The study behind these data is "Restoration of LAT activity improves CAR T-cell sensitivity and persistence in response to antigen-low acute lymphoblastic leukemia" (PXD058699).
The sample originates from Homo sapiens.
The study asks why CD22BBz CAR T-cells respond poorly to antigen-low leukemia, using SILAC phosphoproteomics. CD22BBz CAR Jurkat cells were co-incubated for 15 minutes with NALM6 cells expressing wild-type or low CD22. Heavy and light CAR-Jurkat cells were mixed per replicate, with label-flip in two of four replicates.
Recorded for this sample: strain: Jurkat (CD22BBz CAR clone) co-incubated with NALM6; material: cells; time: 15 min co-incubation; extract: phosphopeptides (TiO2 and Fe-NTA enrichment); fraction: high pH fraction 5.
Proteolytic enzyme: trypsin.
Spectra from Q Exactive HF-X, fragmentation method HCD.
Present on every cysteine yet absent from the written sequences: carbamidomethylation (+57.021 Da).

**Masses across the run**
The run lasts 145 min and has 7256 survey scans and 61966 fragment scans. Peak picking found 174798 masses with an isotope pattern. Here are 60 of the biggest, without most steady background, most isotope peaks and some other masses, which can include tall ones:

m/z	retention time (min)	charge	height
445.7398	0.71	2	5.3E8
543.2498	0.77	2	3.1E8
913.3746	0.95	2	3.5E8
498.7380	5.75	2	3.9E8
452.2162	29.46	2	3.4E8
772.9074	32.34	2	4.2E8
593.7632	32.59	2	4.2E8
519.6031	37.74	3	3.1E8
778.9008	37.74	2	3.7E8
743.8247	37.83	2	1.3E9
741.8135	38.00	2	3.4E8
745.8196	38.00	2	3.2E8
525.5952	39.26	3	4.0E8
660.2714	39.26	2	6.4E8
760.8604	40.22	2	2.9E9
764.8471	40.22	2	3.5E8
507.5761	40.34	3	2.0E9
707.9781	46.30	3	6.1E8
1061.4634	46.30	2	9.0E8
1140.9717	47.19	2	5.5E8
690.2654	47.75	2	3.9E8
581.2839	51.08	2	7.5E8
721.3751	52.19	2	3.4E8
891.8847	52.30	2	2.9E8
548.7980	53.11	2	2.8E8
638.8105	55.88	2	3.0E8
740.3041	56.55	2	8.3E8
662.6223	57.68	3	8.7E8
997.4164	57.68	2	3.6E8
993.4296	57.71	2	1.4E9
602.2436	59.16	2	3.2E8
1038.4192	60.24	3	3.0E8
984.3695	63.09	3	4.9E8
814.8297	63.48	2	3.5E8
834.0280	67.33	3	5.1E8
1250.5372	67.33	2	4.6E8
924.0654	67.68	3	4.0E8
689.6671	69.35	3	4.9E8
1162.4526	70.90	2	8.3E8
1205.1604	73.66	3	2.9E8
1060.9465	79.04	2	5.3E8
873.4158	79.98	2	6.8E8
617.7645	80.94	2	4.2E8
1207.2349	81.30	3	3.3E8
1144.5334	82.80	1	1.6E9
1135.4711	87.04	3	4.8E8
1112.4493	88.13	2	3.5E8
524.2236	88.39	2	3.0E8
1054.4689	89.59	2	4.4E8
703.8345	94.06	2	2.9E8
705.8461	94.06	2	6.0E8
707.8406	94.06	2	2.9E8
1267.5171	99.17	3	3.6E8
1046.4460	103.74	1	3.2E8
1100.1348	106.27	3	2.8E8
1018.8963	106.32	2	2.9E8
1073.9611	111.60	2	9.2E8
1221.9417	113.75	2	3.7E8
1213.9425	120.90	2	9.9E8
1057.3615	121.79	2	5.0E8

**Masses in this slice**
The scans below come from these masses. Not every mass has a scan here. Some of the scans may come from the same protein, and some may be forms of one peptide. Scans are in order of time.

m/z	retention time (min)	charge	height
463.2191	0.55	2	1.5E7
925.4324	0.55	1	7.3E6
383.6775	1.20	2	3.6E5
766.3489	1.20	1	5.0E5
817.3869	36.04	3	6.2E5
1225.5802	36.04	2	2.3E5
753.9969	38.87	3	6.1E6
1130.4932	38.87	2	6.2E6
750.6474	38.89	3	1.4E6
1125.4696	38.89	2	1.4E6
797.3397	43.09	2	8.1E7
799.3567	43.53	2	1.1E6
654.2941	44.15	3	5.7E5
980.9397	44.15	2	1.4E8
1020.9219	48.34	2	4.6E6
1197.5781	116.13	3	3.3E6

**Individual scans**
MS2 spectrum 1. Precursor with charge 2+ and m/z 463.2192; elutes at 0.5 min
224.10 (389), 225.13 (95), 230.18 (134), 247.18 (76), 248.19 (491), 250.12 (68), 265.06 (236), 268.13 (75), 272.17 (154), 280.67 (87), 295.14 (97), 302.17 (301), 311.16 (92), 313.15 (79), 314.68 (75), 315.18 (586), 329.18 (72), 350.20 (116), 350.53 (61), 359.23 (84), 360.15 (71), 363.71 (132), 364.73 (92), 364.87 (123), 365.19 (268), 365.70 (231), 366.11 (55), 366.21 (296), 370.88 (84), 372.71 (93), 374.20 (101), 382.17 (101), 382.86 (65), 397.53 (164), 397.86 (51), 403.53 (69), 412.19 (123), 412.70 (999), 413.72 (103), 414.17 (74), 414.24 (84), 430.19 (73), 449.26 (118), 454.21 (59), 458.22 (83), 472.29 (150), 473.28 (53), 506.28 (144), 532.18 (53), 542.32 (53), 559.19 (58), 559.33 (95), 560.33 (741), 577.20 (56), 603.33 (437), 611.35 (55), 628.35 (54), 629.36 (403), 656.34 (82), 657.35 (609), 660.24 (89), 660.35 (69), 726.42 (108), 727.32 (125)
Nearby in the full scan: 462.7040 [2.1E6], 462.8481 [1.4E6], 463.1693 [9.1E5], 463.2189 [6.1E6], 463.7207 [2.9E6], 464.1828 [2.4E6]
Call: TPS[Phospho]PSQPK[Label:2H(4)]
Confidence in the match: confident, 98%
From: Sister chromatid cohesion protein PDS5 homolog B (PDS5B, Q9NTI5)
Ion assignments:
m/z 230.18: y2-H2O
m/z 248.19: y2
m/z 265.06: internal PS[Phospho]
m/z 268.13: b3-H3PO4
m/z 280.67: y5 2+
m/z 295.14: internal PSQ-H2O
m/z 313.15: internal PSQ
m/z 315.18: y6-H3PO4 2+
m/z 359.23: y3-NH3
m/z 363.71: y7-H3PO4 2+
m/z 366.11: b3
m/z 412.70: y7 2+
m/z 414.24: parent-H3PO4 2+
m/z 454.21: parent-H2O 2+
m/z 532.18: b5-H2O
m/z 542.32: y5-H2O
m/z 560.33: y5
m/z 577.20: internal PS[Phospho]PSQ
m/z 629.36: y6-H3PO4
m/z 660.24: b6-H2O

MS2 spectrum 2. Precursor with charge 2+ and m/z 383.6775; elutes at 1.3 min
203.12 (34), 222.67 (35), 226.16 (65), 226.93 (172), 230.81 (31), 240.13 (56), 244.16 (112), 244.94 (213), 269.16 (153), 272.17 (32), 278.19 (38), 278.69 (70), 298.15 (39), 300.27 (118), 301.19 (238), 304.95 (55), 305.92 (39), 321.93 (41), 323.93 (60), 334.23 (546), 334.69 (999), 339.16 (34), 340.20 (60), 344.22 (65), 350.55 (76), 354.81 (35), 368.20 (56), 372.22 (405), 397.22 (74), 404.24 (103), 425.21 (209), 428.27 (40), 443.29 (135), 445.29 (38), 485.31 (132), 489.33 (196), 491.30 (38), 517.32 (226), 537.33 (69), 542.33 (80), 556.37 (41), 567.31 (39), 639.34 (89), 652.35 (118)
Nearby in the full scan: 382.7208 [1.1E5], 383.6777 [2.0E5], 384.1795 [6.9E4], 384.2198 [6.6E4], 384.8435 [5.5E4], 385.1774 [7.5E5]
Call: GS[Phospho]GLAGPK
Confidence in the match: confident, 99%
From: Actin-binding protein WASF2 (WASF2, Q9Y6W5)
Ion assignments:
m/z 226.16: y2-H2O
m/z 244.16: y2
m/z 301.19: y3
m/z 334.69: parent-H3PO4 2+
m/z 368.20: b5-H3PO4
m/z 372.22: y4
m/z 425.21: b6-H3PO4
m/z 485.31: y5
m/z 542.33: y6

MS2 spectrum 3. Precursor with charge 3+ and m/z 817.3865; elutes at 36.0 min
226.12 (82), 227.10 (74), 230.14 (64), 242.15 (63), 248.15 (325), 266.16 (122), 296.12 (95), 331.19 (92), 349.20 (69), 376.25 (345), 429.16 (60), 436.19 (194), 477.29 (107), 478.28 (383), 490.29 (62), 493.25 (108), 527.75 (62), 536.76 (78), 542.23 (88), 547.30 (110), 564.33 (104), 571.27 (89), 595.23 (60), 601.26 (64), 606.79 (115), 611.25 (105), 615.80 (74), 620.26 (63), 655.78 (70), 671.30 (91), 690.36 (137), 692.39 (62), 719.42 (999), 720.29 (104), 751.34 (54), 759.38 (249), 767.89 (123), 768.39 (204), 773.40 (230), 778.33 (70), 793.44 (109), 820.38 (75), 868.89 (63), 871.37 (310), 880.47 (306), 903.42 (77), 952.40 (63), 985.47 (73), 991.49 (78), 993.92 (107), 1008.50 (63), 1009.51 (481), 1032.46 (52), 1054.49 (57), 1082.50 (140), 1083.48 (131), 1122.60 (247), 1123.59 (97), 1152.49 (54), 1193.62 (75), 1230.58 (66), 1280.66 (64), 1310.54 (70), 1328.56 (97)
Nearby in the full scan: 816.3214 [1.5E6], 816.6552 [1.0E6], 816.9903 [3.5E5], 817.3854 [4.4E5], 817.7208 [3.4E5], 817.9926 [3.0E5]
Call: AQQR[Label:13C(6)]AES[Phospho]PESSAIESTQSTPQK[Label:2H(4)]
Confidence in the match: confident, 99%
From: Sister chromatid cohesion protein PDS5 homolog B (PDS5B, Q9NTI5)
Ion assignments:
m/z 226.12: internal PQ
m/z 227.10: internal PE
m/z 376.25: y3
m/z 477.29: y4
m/z 490.29: b4
m/z 493.25: b9-H3PO4 2+
m/z 536.76: b10-H3PO4 2+
m/z 542.23: b9 2+
m/z 547.30: y5-NH3
m/z 564.33: y5
m/z 615.80: b12-H3PO4 2+
m/z 620.26: b11-H2O 2+
m/z 655.78: b12-H2O 2+
m/z 690.36: b6
m/z 692.39: y6
m/z 759.38: b7-H3PO4
m/z 793.44: y7
m/z 871.37: b16-NH3 2+
m/z 880.47: y8
m/z 985.47: b9-H3PO4
m/z 991.49: y9-H2O
m/z 1009.51: y9
m/z 1083.48: b9
m/z 1122.60: y10
m/z 1152.49: b10-H2O
m/z 1193.62: y11
m/z 1230.58: b12-H3PO4
m/z 1280.66: y12
m/z 1310.54: b12-H2O
m/z 1328.56: b12

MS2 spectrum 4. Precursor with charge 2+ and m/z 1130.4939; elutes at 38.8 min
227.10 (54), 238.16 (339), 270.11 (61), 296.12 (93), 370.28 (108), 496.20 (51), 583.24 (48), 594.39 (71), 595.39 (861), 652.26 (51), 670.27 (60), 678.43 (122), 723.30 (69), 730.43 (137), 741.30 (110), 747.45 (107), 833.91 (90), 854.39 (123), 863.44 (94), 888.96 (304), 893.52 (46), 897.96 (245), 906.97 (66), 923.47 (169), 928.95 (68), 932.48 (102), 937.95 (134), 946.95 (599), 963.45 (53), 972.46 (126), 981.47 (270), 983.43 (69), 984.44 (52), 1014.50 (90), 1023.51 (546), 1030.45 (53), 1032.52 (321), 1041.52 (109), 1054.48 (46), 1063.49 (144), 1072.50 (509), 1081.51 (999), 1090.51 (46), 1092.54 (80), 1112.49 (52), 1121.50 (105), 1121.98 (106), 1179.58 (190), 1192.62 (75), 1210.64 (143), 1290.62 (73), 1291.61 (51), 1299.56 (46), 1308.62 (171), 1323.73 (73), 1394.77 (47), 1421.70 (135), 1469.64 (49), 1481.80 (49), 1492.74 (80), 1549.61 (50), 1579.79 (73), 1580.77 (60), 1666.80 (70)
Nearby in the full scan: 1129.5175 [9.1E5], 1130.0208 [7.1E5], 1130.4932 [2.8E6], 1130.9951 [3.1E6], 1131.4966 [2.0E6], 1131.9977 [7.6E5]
Call: AES[Phospho]PESSAIESTQST[Phospho]PQK[Label:2H(4)]GR[Label:13C(6)]
Confidence in the match: fairly confident, 95%
From: Sister chromatid cohesion protein PDS5 homolog B (PDS5B, Q9NTI5)
Ion assignments:
m/z 227.10: internal PE
m/z 238.16: y2
m/z 270.11: b3-H3PO4
m/z 370.28: y3
m/z 496.20: b5-H3PO4
m/z 583.24: b6-H3PO4
m/z 595.39: y5
m/z 670.27: b7-H3PO4
m/z 678.43: y6-H3PO4
m/z 741.30: b8-H3PO4
m/z 833.91: y15 2+
m/z 854.39: b9-H3PO4
m/z 863.44: y7
m/z 893.52: y8-H3PO4
m/z 897.96: y17-H3PO4 2+
m/z 937.95: y17-H2O 2+
m/z 946.95: y17 2+
m/z 981.47: y18-H3PO4 2+
m/z 983.43: b10-H3PO4
m/z 1030.45: y18 2+
m/z 1081.51: parent-H3PO4 2+
m/z 1092.54: y9
m/z 1121.50: parent-H2O 2+
m/z 1121.98: parent-NH3 2+
m/z 1179.58: y10
m/z 1210.64: y11-H3PO4
m/z 1290.62: y11-H2O
m/z 1291.61: y11-NH3
m/z 1299.56: b13-H3PO4
m/z 1308.62: y11
m/z 1323.73: y12-H3PO4
m/z 1394.77: y13-H3PO4
m/z 1421.70: y12
m/z 1481.80: y14-H3PO4
m/z 1492.74: y13
m/z 1579.79: y14
m/z 1666.80: y15

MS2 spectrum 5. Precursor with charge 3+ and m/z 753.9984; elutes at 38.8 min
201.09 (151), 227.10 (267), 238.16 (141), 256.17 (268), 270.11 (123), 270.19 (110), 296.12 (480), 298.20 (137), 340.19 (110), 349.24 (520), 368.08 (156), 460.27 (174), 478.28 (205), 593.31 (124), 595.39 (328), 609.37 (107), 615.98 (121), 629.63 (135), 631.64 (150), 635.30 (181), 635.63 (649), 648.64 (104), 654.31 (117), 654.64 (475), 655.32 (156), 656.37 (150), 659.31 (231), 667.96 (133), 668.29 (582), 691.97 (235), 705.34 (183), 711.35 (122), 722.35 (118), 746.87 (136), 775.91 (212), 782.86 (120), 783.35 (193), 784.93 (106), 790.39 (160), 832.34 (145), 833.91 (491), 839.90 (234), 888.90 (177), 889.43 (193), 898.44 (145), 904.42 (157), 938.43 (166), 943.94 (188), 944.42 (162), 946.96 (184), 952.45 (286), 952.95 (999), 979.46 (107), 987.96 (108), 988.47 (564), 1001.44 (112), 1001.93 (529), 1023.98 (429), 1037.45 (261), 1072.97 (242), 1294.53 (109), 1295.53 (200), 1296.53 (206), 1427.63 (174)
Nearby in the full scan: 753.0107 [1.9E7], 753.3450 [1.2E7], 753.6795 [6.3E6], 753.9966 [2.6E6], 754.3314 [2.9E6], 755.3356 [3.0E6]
Call: AES[Phospho]PESSAIES[Phospho]TQSTPQK[Label:2H(4)]GR[Label:13C(6)]
Confidence in the match: tentative, 45%
Not ruled out: AES[Phospho]PESSAIESTQS[Phospho]TPQK[Label:2H(4)]GR[Label:13C(6)] (doubtful, 25%); AES[Phospho]PESSAIESTQST[Phospho]PQK[Label:2H(4)]GR[Label:13C(6)] (doubtful, 10%); AES[Phospho]PESSAIEST[Phospho]QSTPQK[Label:2H(4)]GR[Label:13C(6)] (doubtful, 10%)
From: Sister chromatid cohesion protein PDS5 homolog B (PDS5B, Q9NTI5)
Ion assignments, assuming the first:
m/z 201.09: b2
m/z 238.16: y2
m/z 270.11: b3-H3PO4
m/z 298.20: y5 2+
m/z 368.08: b3
m/z 595.39: y5
m/z 631.64: y17 3+
m/z 711.35: y12 2+
m/z 746.87: y13 2+
m/z 784.93: y15-H3PO4 2+
m/z 790.39: y14 2+
m/z 833.91: y15 2+
m/z 889.43: y16-H2O 2+
m/z 938.43: y17-NH3 2+
m/z 946.96: y17 2+

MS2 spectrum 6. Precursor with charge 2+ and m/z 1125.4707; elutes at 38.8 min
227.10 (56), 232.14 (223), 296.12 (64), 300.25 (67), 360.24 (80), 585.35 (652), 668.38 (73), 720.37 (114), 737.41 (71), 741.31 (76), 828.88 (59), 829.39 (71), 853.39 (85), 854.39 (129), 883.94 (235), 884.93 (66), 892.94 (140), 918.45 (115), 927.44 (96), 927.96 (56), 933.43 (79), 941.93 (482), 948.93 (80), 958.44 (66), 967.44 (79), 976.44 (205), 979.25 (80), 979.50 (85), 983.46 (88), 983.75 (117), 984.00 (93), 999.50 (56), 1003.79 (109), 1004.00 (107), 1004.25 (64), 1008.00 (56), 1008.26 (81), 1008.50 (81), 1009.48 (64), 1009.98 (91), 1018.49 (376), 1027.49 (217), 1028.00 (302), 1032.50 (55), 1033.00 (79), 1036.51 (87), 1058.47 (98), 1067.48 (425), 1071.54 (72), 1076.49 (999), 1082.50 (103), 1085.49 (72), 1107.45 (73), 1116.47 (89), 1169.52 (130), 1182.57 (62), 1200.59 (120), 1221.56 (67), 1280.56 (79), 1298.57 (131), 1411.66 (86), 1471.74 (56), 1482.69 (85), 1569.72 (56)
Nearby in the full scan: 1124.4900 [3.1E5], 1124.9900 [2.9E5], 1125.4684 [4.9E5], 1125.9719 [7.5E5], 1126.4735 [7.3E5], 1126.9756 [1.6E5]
Against scan 4, the neutral mass is about 10.05 Da lighter. Shifted by that mass: that scan's y3 to 360.24, y5 to 585.35, y7 to 853.39, y9 to 1082.50, y10 to 1169.52.
Call: AES[Phospho]PESSAIESTQST[Phospho]PQKGR
Confidence in the match: fairly confident, 90%
Not ruled out: AES[Phospho]PESSAIESTQS[Phospho]TPQKGR (doubtful, 10%)
From: Sister chromatid cohesion protein PDS5 homolog B (PDS5B, Q9NTI5)
Ion assignments, assuming the first:
m/z 227.10: internal PE
m/z 232.14: y2
m/z 360.24: y3
m/z 585.35: y5
m/z 668.38: y6-H3PO4
m/z 741.31: b8-H3PO4
m/z 828.88: y15 2+
m/z 829.39: y15 2+ iso1
m/z 853.39: y7
m/z 854.39: b9-H3PO4
m/z 892.94: y17-H3PO4 2+
m/z 941.93: y17 2+
m/z 976.44: y18-H3PO4 2+
m/z 1071.54: y10-H3PO4
m/z 1076.49: parent-H3PO4 2+
m/z 1082.50: y9
m/z 1116.47: parent-H2O 2+
m/z 1169.52: y10
m/z 1200.59: y11-H3PO4
m/z 1280.56: y11-H2O
m/z 1298.57: y11
m/z 1411.66: y12
m/z 1471.74: y14-H3PO4
m/z 1482.69: y13
m/z 1569.72: y14

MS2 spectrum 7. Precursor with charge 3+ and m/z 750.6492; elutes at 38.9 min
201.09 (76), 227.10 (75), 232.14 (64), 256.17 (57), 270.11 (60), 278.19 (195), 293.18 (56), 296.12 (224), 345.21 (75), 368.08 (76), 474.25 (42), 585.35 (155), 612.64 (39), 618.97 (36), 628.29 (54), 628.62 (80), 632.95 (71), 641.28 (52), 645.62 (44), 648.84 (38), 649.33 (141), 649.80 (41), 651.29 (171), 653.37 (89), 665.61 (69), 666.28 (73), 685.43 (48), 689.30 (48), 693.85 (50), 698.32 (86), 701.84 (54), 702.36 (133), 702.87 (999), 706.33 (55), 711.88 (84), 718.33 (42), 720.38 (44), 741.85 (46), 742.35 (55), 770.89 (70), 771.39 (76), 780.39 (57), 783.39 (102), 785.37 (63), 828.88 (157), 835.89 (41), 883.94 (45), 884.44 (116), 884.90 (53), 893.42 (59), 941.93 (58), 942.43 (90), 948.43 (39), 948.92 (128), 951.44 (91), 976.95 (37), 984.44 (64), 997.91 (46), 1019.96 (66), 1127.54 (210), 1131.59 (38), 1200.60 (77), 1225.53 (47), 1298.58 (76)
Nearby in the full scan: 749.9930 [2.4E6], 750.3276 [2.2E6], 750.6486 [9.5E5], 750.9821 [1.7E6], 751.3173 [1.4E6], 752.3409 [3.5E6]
Call: AES[Phospho]PESSAIESTQST[Phospho]PQKGR
Confidence in the match: tentative, 40%
Not ruled out: AES[Phospho]PESSAIESTQS[Phospho]TPQKGR (doubtful, 25%); AES[Phospho]PESSAIES[Phospho]TQSTPQKGR (doubtful, 20%); AES[Phospho]PESSAIEST[Phospho]QSTPQKGR (doubtful, 10%)
From: Sister chromatid cohesion protein PDS5 homolog B (PDS5B, Q9NTI5)
Ion assignments, assuming the first:
m/z 201.09: b2
m/z 232.14: y2
m/z 270.11: b3-H3PO4
m/z 293.18: y5 2+
m/z 368.08: b3
m/z 585.35: y5
m/z 628.29: y17 3+
m/z 628.62: y17 3+ iso1
m/z 641.28: y11-NH3 2+
m/z 706.33: y12 2+
m/z 741.85: y13 2+
m/z 785.37: y14 2+
m/z 828.88: y15 2+
m/z 884.90: y16-NH3 2+
m/z 941.93: y17 2+
m/z 942.43: y17 2+ iso1
m/z 1200.60: y11-H3PO4
m/z 1298.58: y11

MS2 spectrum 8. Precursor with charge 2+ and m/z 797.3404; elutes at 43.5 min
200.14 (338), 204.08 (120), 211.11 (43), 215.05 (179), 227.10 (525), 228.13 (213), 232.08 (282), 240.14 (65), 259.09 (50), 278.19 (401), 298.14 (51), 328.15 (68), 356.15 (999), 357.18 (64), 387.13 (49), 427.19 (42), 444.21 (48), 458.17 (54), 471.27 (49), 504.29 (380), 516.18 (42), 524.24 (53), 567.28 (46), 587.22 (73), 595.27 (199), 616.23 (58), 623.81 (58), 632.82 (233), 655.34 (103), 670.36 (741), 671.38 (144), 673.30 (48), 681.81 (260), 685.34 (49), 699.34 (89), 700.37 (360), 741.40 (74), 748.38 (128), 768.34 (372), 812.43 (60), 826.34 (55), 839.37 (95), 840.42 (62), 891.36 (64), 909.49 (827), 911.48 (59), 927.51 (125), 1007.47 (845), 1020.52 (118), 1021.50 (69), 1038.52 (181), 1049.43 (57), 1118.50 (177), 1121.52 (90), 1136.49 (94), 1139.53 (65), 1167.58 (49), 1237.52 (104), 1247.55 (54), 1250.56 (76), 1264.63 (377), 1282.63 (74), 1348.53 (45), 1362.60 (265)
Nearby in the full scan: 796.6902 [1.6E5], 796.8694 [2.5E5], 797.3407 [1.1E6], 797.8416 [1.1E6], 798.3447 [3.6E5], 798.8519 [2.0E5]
Call: NLETSSAFQSSS[Phospho]QK
Confidence in the match: tentative, 50%
Not ruled out: NLETSSAFQSS[Phospho]SQK (doubtful, 25%); NLETSSAFQS[Phospho]SSQK (doubtful, 15%)
From: Zinc finger protein 281 (ZNF281, Q9Y2X9)
Ion assignments, assuming the first:
m/z 200.14: a2
m/z 211.11: b2-NH3
m/z 228.13: b2
m/z 357.18: b3
m/z 616.23: y5
m/z 891.36: y7
m/z 1049.43: y9
m/z 1139.53: y11-H3PO4
m/z 1237.52: y11

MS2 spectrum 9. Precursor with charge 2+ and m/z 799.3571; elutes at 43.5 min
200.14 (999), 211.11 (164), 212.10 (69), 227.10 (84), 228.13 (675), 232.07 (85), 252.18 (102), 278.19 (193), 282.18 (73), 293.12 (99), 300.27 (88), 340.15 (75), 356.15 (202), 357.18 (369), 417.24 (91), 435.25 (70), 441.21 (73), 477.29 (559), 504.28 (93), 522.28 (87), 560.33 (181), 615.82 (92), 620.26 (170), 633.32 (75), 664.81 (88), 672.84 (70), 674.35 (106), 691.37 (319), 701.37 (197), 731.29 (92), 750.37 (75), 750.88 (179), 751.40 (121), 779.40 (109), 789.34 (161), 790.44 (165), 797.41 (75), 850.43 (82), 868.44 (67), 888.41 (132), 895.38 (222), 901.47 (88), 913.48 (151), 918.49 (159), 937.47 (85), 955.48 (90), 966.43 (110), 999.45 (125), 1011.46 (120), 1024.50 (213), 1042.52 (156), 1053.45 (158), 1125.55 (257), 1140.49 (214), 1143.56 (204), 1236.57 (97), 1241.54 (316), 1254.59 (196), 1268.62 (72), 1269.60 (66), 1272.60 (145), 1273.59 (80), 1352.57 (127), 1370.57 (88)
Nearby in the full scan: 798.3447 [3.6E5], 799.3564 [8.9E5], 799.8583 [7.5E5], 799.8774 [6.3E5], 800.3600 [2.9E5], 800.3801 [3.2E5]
Call: NLETSSAFQSSS[Phospho]QK[Label:2H(4)]
Confidence in the match: leaning, 70%
Not ruled out: NLETSSAFQSS[Phospho]SQK[Label:2H(4)] (doubtful, 25%)
From: Zinc finger protein 281 (ZNF281, Q9Y2X9)
Ion assignments, assuming the first:
m/z 200.14: a2
m/z 211.11: b2-NH3
m/z 228.13: b2
m/z 340.15: b3-NH3
m/z 357.18: b3
m/z 435.25: y4-H3PO4
m/z 522.28: y5-H3PO4
m/z 620.26: y5
m/z 731.29: y6-NH3
m/z 750.37: parent-H3PO4 2+
m/z 797.41: y7-H3PO4
m/z 868.44: y8-H3PO4
m/z 895.38: y7
m/z 955.48: y9-H3PO4
m/z 966.43: y8
m/z 1042.52: y10-H3PO4
m/z 1053.45: y9
m/z 1140.49: y10
m/z 1143.56: y11-H3PO4
m/z 1241.54: y11
m/z 1272.60: y12-H3PO4
m/z 1352.57: y12-H2O
m/z 1370.57: y12

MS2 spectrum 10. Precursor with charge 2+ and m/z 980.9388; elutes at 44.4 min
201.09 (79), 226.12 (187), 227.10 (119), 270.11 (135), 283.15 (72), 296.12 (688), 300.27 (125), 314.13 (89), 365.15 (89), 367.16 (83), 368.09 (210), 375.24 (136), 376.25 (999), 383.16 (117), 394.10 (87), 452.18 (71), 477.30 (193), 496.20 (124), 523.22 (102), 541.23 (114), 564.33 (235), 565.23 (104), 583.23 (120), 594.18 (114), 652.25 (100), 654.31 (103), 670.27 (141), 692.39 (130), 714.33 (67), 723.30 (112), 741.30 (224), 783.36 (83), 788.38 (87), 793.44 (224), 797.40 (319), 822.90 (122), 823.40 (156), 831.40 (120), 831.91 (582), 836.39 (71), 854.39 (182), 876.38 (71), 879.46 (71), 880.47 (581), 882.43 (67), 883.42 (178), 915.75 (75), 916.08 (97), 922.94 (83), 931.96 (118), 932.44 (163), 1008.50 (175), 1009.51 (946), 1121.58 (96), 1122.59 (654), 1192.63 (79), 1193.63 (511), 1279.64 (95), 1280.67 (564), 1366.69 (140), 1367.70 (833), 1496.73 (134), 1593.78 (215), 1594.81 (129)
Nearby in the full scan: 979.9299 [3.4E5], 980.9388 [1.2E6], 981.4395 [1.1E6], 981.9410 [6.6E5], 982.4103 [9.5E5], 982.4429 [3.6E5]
Compared with scan 6, this peptide measures about 289.06 Da lighter. Shifted by that mass: scan 6's y7 to 564.33 (y5 here), y9 to 793.44 (y7 here), y10 to 880.47 (y8 here), y11 to 1009.51 (y9 here), y12 to 1122.59 (y10 here).
Call: AES[Phospho]PESSAIESTQSTPQK[Label:2H(4)]
Confidence in the match: confident, 99%
From: Sister chromatid cohesion protein PDS5 homolog B (PDS5B, Q9NTI5)
Ion assignments:
m/z 201.09: b2
m/z 226.12: internal PQ
m/z 227.10: internal PE
m/z 270.11: b3-H3PO4
m/z 296.12: internal PES-H2O
m/z 314.13: internal PES
m/z 367.16: b4-H3PO4
m/z 368.09: b3
m/z 376.25: y3
m/z 394.10: internal ES[Phospho]P
m/z 477.30: y4
m/z 496.20: b5-H3PO4
m/z 564.33: y5
m/z 583.23: b6-H3PO4
m/z 594.18: b5
m/z 670.27: b7-H3PO4
m/z 692.39: y6
m/z 741.30: b8-H3PO4
m/z 793.44: y7
m/z 797.40: y15 2+
m/z 831.91: y16-H3PO4 2+
m/z 854.39: b9-H3PO4
m/z 880.47: y8
m/z 931.96: parent-H3PO4 2+
m/z 1009.51: y9
m/z 1122.59: y10
m/z 1193.63: y11
m/z 1280.67: y12
m/z 1367.70: y13
m/z 1496.73: y14
m/z 1593.78: y15

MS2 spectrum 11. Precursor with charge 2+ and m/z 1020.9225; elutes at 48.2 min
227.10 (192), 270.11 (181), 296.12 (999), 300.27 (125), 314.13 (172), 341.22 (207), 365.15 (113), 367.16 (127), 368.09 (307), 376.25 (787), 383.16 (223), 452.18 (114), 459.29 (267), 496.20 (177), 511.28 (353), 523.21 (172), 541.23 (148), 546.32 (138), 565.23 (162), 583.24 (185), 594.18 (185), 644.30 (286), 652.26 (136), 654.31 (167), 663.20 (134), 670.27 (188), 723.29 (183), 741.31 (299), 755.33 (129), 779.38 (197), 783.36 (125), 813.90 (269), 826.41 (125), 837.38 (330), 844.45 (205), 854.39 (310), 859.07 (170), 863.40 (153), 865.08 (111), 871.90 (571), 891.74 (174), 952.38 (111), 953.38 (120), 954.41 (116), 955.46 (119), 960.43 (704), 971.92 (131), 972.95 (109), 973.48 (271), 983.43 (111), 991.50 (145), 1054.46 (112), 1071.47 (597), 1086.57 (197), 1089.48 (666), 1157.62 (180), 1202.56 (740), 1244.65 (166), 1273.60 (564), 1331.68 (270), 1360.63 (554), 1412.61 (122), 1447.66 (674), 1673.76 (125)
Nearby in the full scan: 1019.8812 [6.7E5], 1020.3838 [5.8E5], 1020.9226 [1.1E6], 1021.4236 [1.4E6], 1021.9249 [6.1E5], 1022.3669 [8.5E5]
Against scan 10, the neutral mass is about 79.97 Da heavier. Recurring here: scan 10's b3, b5 and y3. Shifted by that mass: scan 10's y5 to 644.30, y8 to 960.43, y9 to 1089.48, y10 to 1202.56, y11 to 1273.60.
Call: AES[Phospho]PESSAIESTQST[Phospho]PQK[Label:2H(4)]
Confidence in the match: fairly confident, 95%
From: Sister chromatid cohesion protein PDS5 homolog B (PDS5B, Q9NTI5)
Ion assignments:
m/z 227.10: internal PE
m/z 270.11: b3-H3PO4
m/z 296.12: internal PES-H2O
m/z 314.13: internal PES
m/z 367.16: b4-H3PO4
m/z 368.09: b3
m/z 376.25: y3
m/z 459.29: y4-H3PO4
m/z 496.20: b5-H3PO4
m/z 546.32: y5-H3PO4
m/z 583.24: b6-H3PO4
m/z 594.18: b5
m/z 644.30: y5
m/z 663.20: b6-H2O
m/z 670.27: b7-H3PO4
m/z 741.31: b8-H3PO4
m/z 755.33: y6-NH3
m/z 837.38: y15 2+
m/z 854.39: b9-H3PO4
m/z 871.90: y16-H3PO4 2+
m/z 960.43: y8
m/z 983.43: b10-H3PO4
m/z 991.50: y9-H3PO4
m/z 1071.47: y9-H2O
m/z 1089.48: y9
m/z 1202.56: y10
m/z 1273.60: y11
m/z 1360.63: y12
m/z 1447.66: y13
m/z 1673.76: y15

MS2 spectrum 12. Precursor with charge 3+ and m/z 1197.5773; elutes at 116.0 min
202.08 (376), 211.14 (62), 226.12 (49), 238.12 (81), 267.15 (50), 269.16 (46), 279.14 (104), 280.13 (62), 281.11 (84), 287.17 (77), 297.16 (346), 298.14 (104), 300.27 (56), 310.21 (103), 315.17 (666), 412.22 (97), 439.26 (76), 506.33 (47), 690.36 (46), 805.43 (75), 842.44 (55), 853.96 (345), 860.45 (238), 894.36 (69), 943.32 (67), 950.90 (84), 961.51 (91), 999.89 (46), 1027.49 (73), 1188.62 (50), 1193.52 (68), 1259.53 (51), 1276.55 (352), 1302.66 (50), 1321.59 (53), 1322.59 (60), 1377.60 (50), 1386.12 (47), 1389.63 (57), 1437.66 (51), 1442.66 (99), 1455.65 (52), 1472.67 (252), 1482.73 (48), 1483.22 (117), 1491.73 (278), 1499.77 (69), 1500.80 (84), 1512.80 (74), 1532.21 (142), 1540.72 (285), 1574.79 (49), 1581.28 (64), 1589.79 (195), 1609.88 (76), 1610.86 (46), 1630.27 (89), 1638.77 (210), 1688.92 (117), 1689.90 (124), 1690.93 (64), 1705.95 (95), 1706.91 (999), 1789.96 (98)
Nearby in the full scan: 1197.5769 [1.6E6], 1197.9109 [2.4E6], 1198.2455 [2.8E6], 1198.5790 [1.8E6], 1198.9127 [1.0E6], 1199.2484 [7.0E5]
Call: NSLPVPVLETYNTCDT[Phospho]PPPLNNLTPYR[Label:13C(6)]DDGK[Label:2H(4)]
Confidence in the match: leaning, 65%
Not ruled out: NSLPVPVLET[Phospho]YNTCDTPPPLNNLTPYR[Label:13C(6)]DDGK[Label:2H(4)] (doubtful, 15%); NSLPVPVLETYNT[Phospho]CDTPPPLNNLTPYR[Label:13C(6)]DDGK[Label:2H(4)] (doubtful, 15%)
From: Actin-binding protein WASF2 (WASF2, Q9Y6W5)
Ion assignments, assuming the first:
m/z 202.08: b2
m/z 211.14: internal LP
m/z 287.17: a3
m/z 297.16: b3-H2O
m/z 298.14: b3-NH3
m/z 310.21: internal LPV
m/z 315.17: b3
m/z 412.22: b4
m/z 439.26: internal PVLE
m/z 506.33: internal PVPVL
m/z 805.43: y14 2+
m/z 842.44: y7-H2O
m/z 853.96: y15 2+
m/z 860.45: y7
m/z 961.51: y8
m/z 1188.62: y10
m/z 1302.66: y11
m/z 1321.59: y22 2+
m/z 1377.60: y23-NH3 2+
m/z 1386.12: y23 2+
m/z 1442.66: y24 2+
m/z 1491.73: y26-H3PO4 2+
m/z 1512.80: y13
m/z 1532.21: y26-NH3 2+
m/z 1540.72: y26 2+
m/z 1589.79: y28-H3PO4 2+
m/z 1609.88: y14
m/z 1630.27: y28-NH3 2+
m/z 1638.77: y28 2+
m/z 1688.92: y15-H2O
m/z 1689.90: y15-NH3
m/z 1706.91: y15
m/z 1789.96: y16-H3PO4

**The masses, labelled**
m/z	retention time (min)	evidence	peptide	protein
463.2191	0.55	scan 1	TPS[Phospho]PSQPK[Label:2H(4)]	PDS5B
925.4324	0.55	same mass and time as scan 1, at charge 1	TPS[Phospho]PSQPK[Label:2H(4)]	PDS5B
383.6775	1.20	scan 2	GS[Phospho]GLAGPK	WASF2
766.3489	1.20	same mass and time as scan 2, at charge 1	GS[Phospho]GLAGPK	WASF2
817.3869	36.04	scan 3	AQQR[Label:13C(6)]AES[Phospho]PESSAIESTQSTPQK[Label:2H(4)]	PDS5B
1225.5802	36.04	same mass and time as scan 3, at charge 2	AQQR[Label:13C(6)]AES[Phospho]PESSAIESTQSTPQK[Label:2H(4)]	PDS5B
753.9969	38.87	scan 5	AES[Phospho]PESSAIES[Phospho]TQSTPQK[Label:2H(4)]GR[Label:13C(6)] (site uncertain)	PDS5B
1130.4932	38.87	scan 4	AES[Phospho]PESSAIESTQST[Phospho]PQK[Label:2H(4)]GR[Label:13C(6)]	PDS5B
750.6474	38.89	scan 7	AES[Phospho]PESSAIESTQST[Phospho]PQKGR (site uncertain)	PDS5B
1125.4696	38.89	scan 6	AES[Phospho]PESSAIESTQST[Phospho]PQKGR (site uncertain)	PDS5B
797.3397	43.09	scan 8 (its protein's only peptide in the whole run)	NLETSSAFQSSS[Phospho]QK (site uncertain)	ZNF281 (rests on one peptide)
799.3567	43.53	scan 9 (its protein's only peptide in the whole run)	NLETSSAFQSSS[Phospho]QK[Label:2H(4)] (site uncertain)	ZNF281 (rests on one peptide)
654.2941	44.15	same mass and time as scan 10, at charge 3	AES[Phospho]PESSAIESTQSTPQK[Label:2H(4)]	PDS5B
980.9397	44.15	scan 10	AES[Phospho]PESSAIESTQSTPQK[Label:2H(4)]	PDS5B
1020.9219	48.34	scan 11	AES[Phospho]PESSAIESTQST[Phospho]PQK[Label:2H(4)]	PDS5B
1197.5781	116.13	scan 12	NSLPVPVLETYNTCDT[Phospho]PPPLNNLTPYR[Label:13C(6)]DDGK[Label:2H(4)] (site uncertain)	WASF2

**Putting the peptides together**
- Scans 1, 3, 4, 5, 6, 7, 10 and 11: 4 peptides of Sister chromatid cohesion protein PDS5 homolog B (PDS5B, Q9NTI5). These scans cover residues 1352-1375 and 1381-1388 of its 1447 residues.
- Scans 2 and 12: 2 peptides of Actin-binding protein WASF2 (WASF2, Q9Y6W5). These scans cover residues 114-144 and 283-290 of its 498 residues.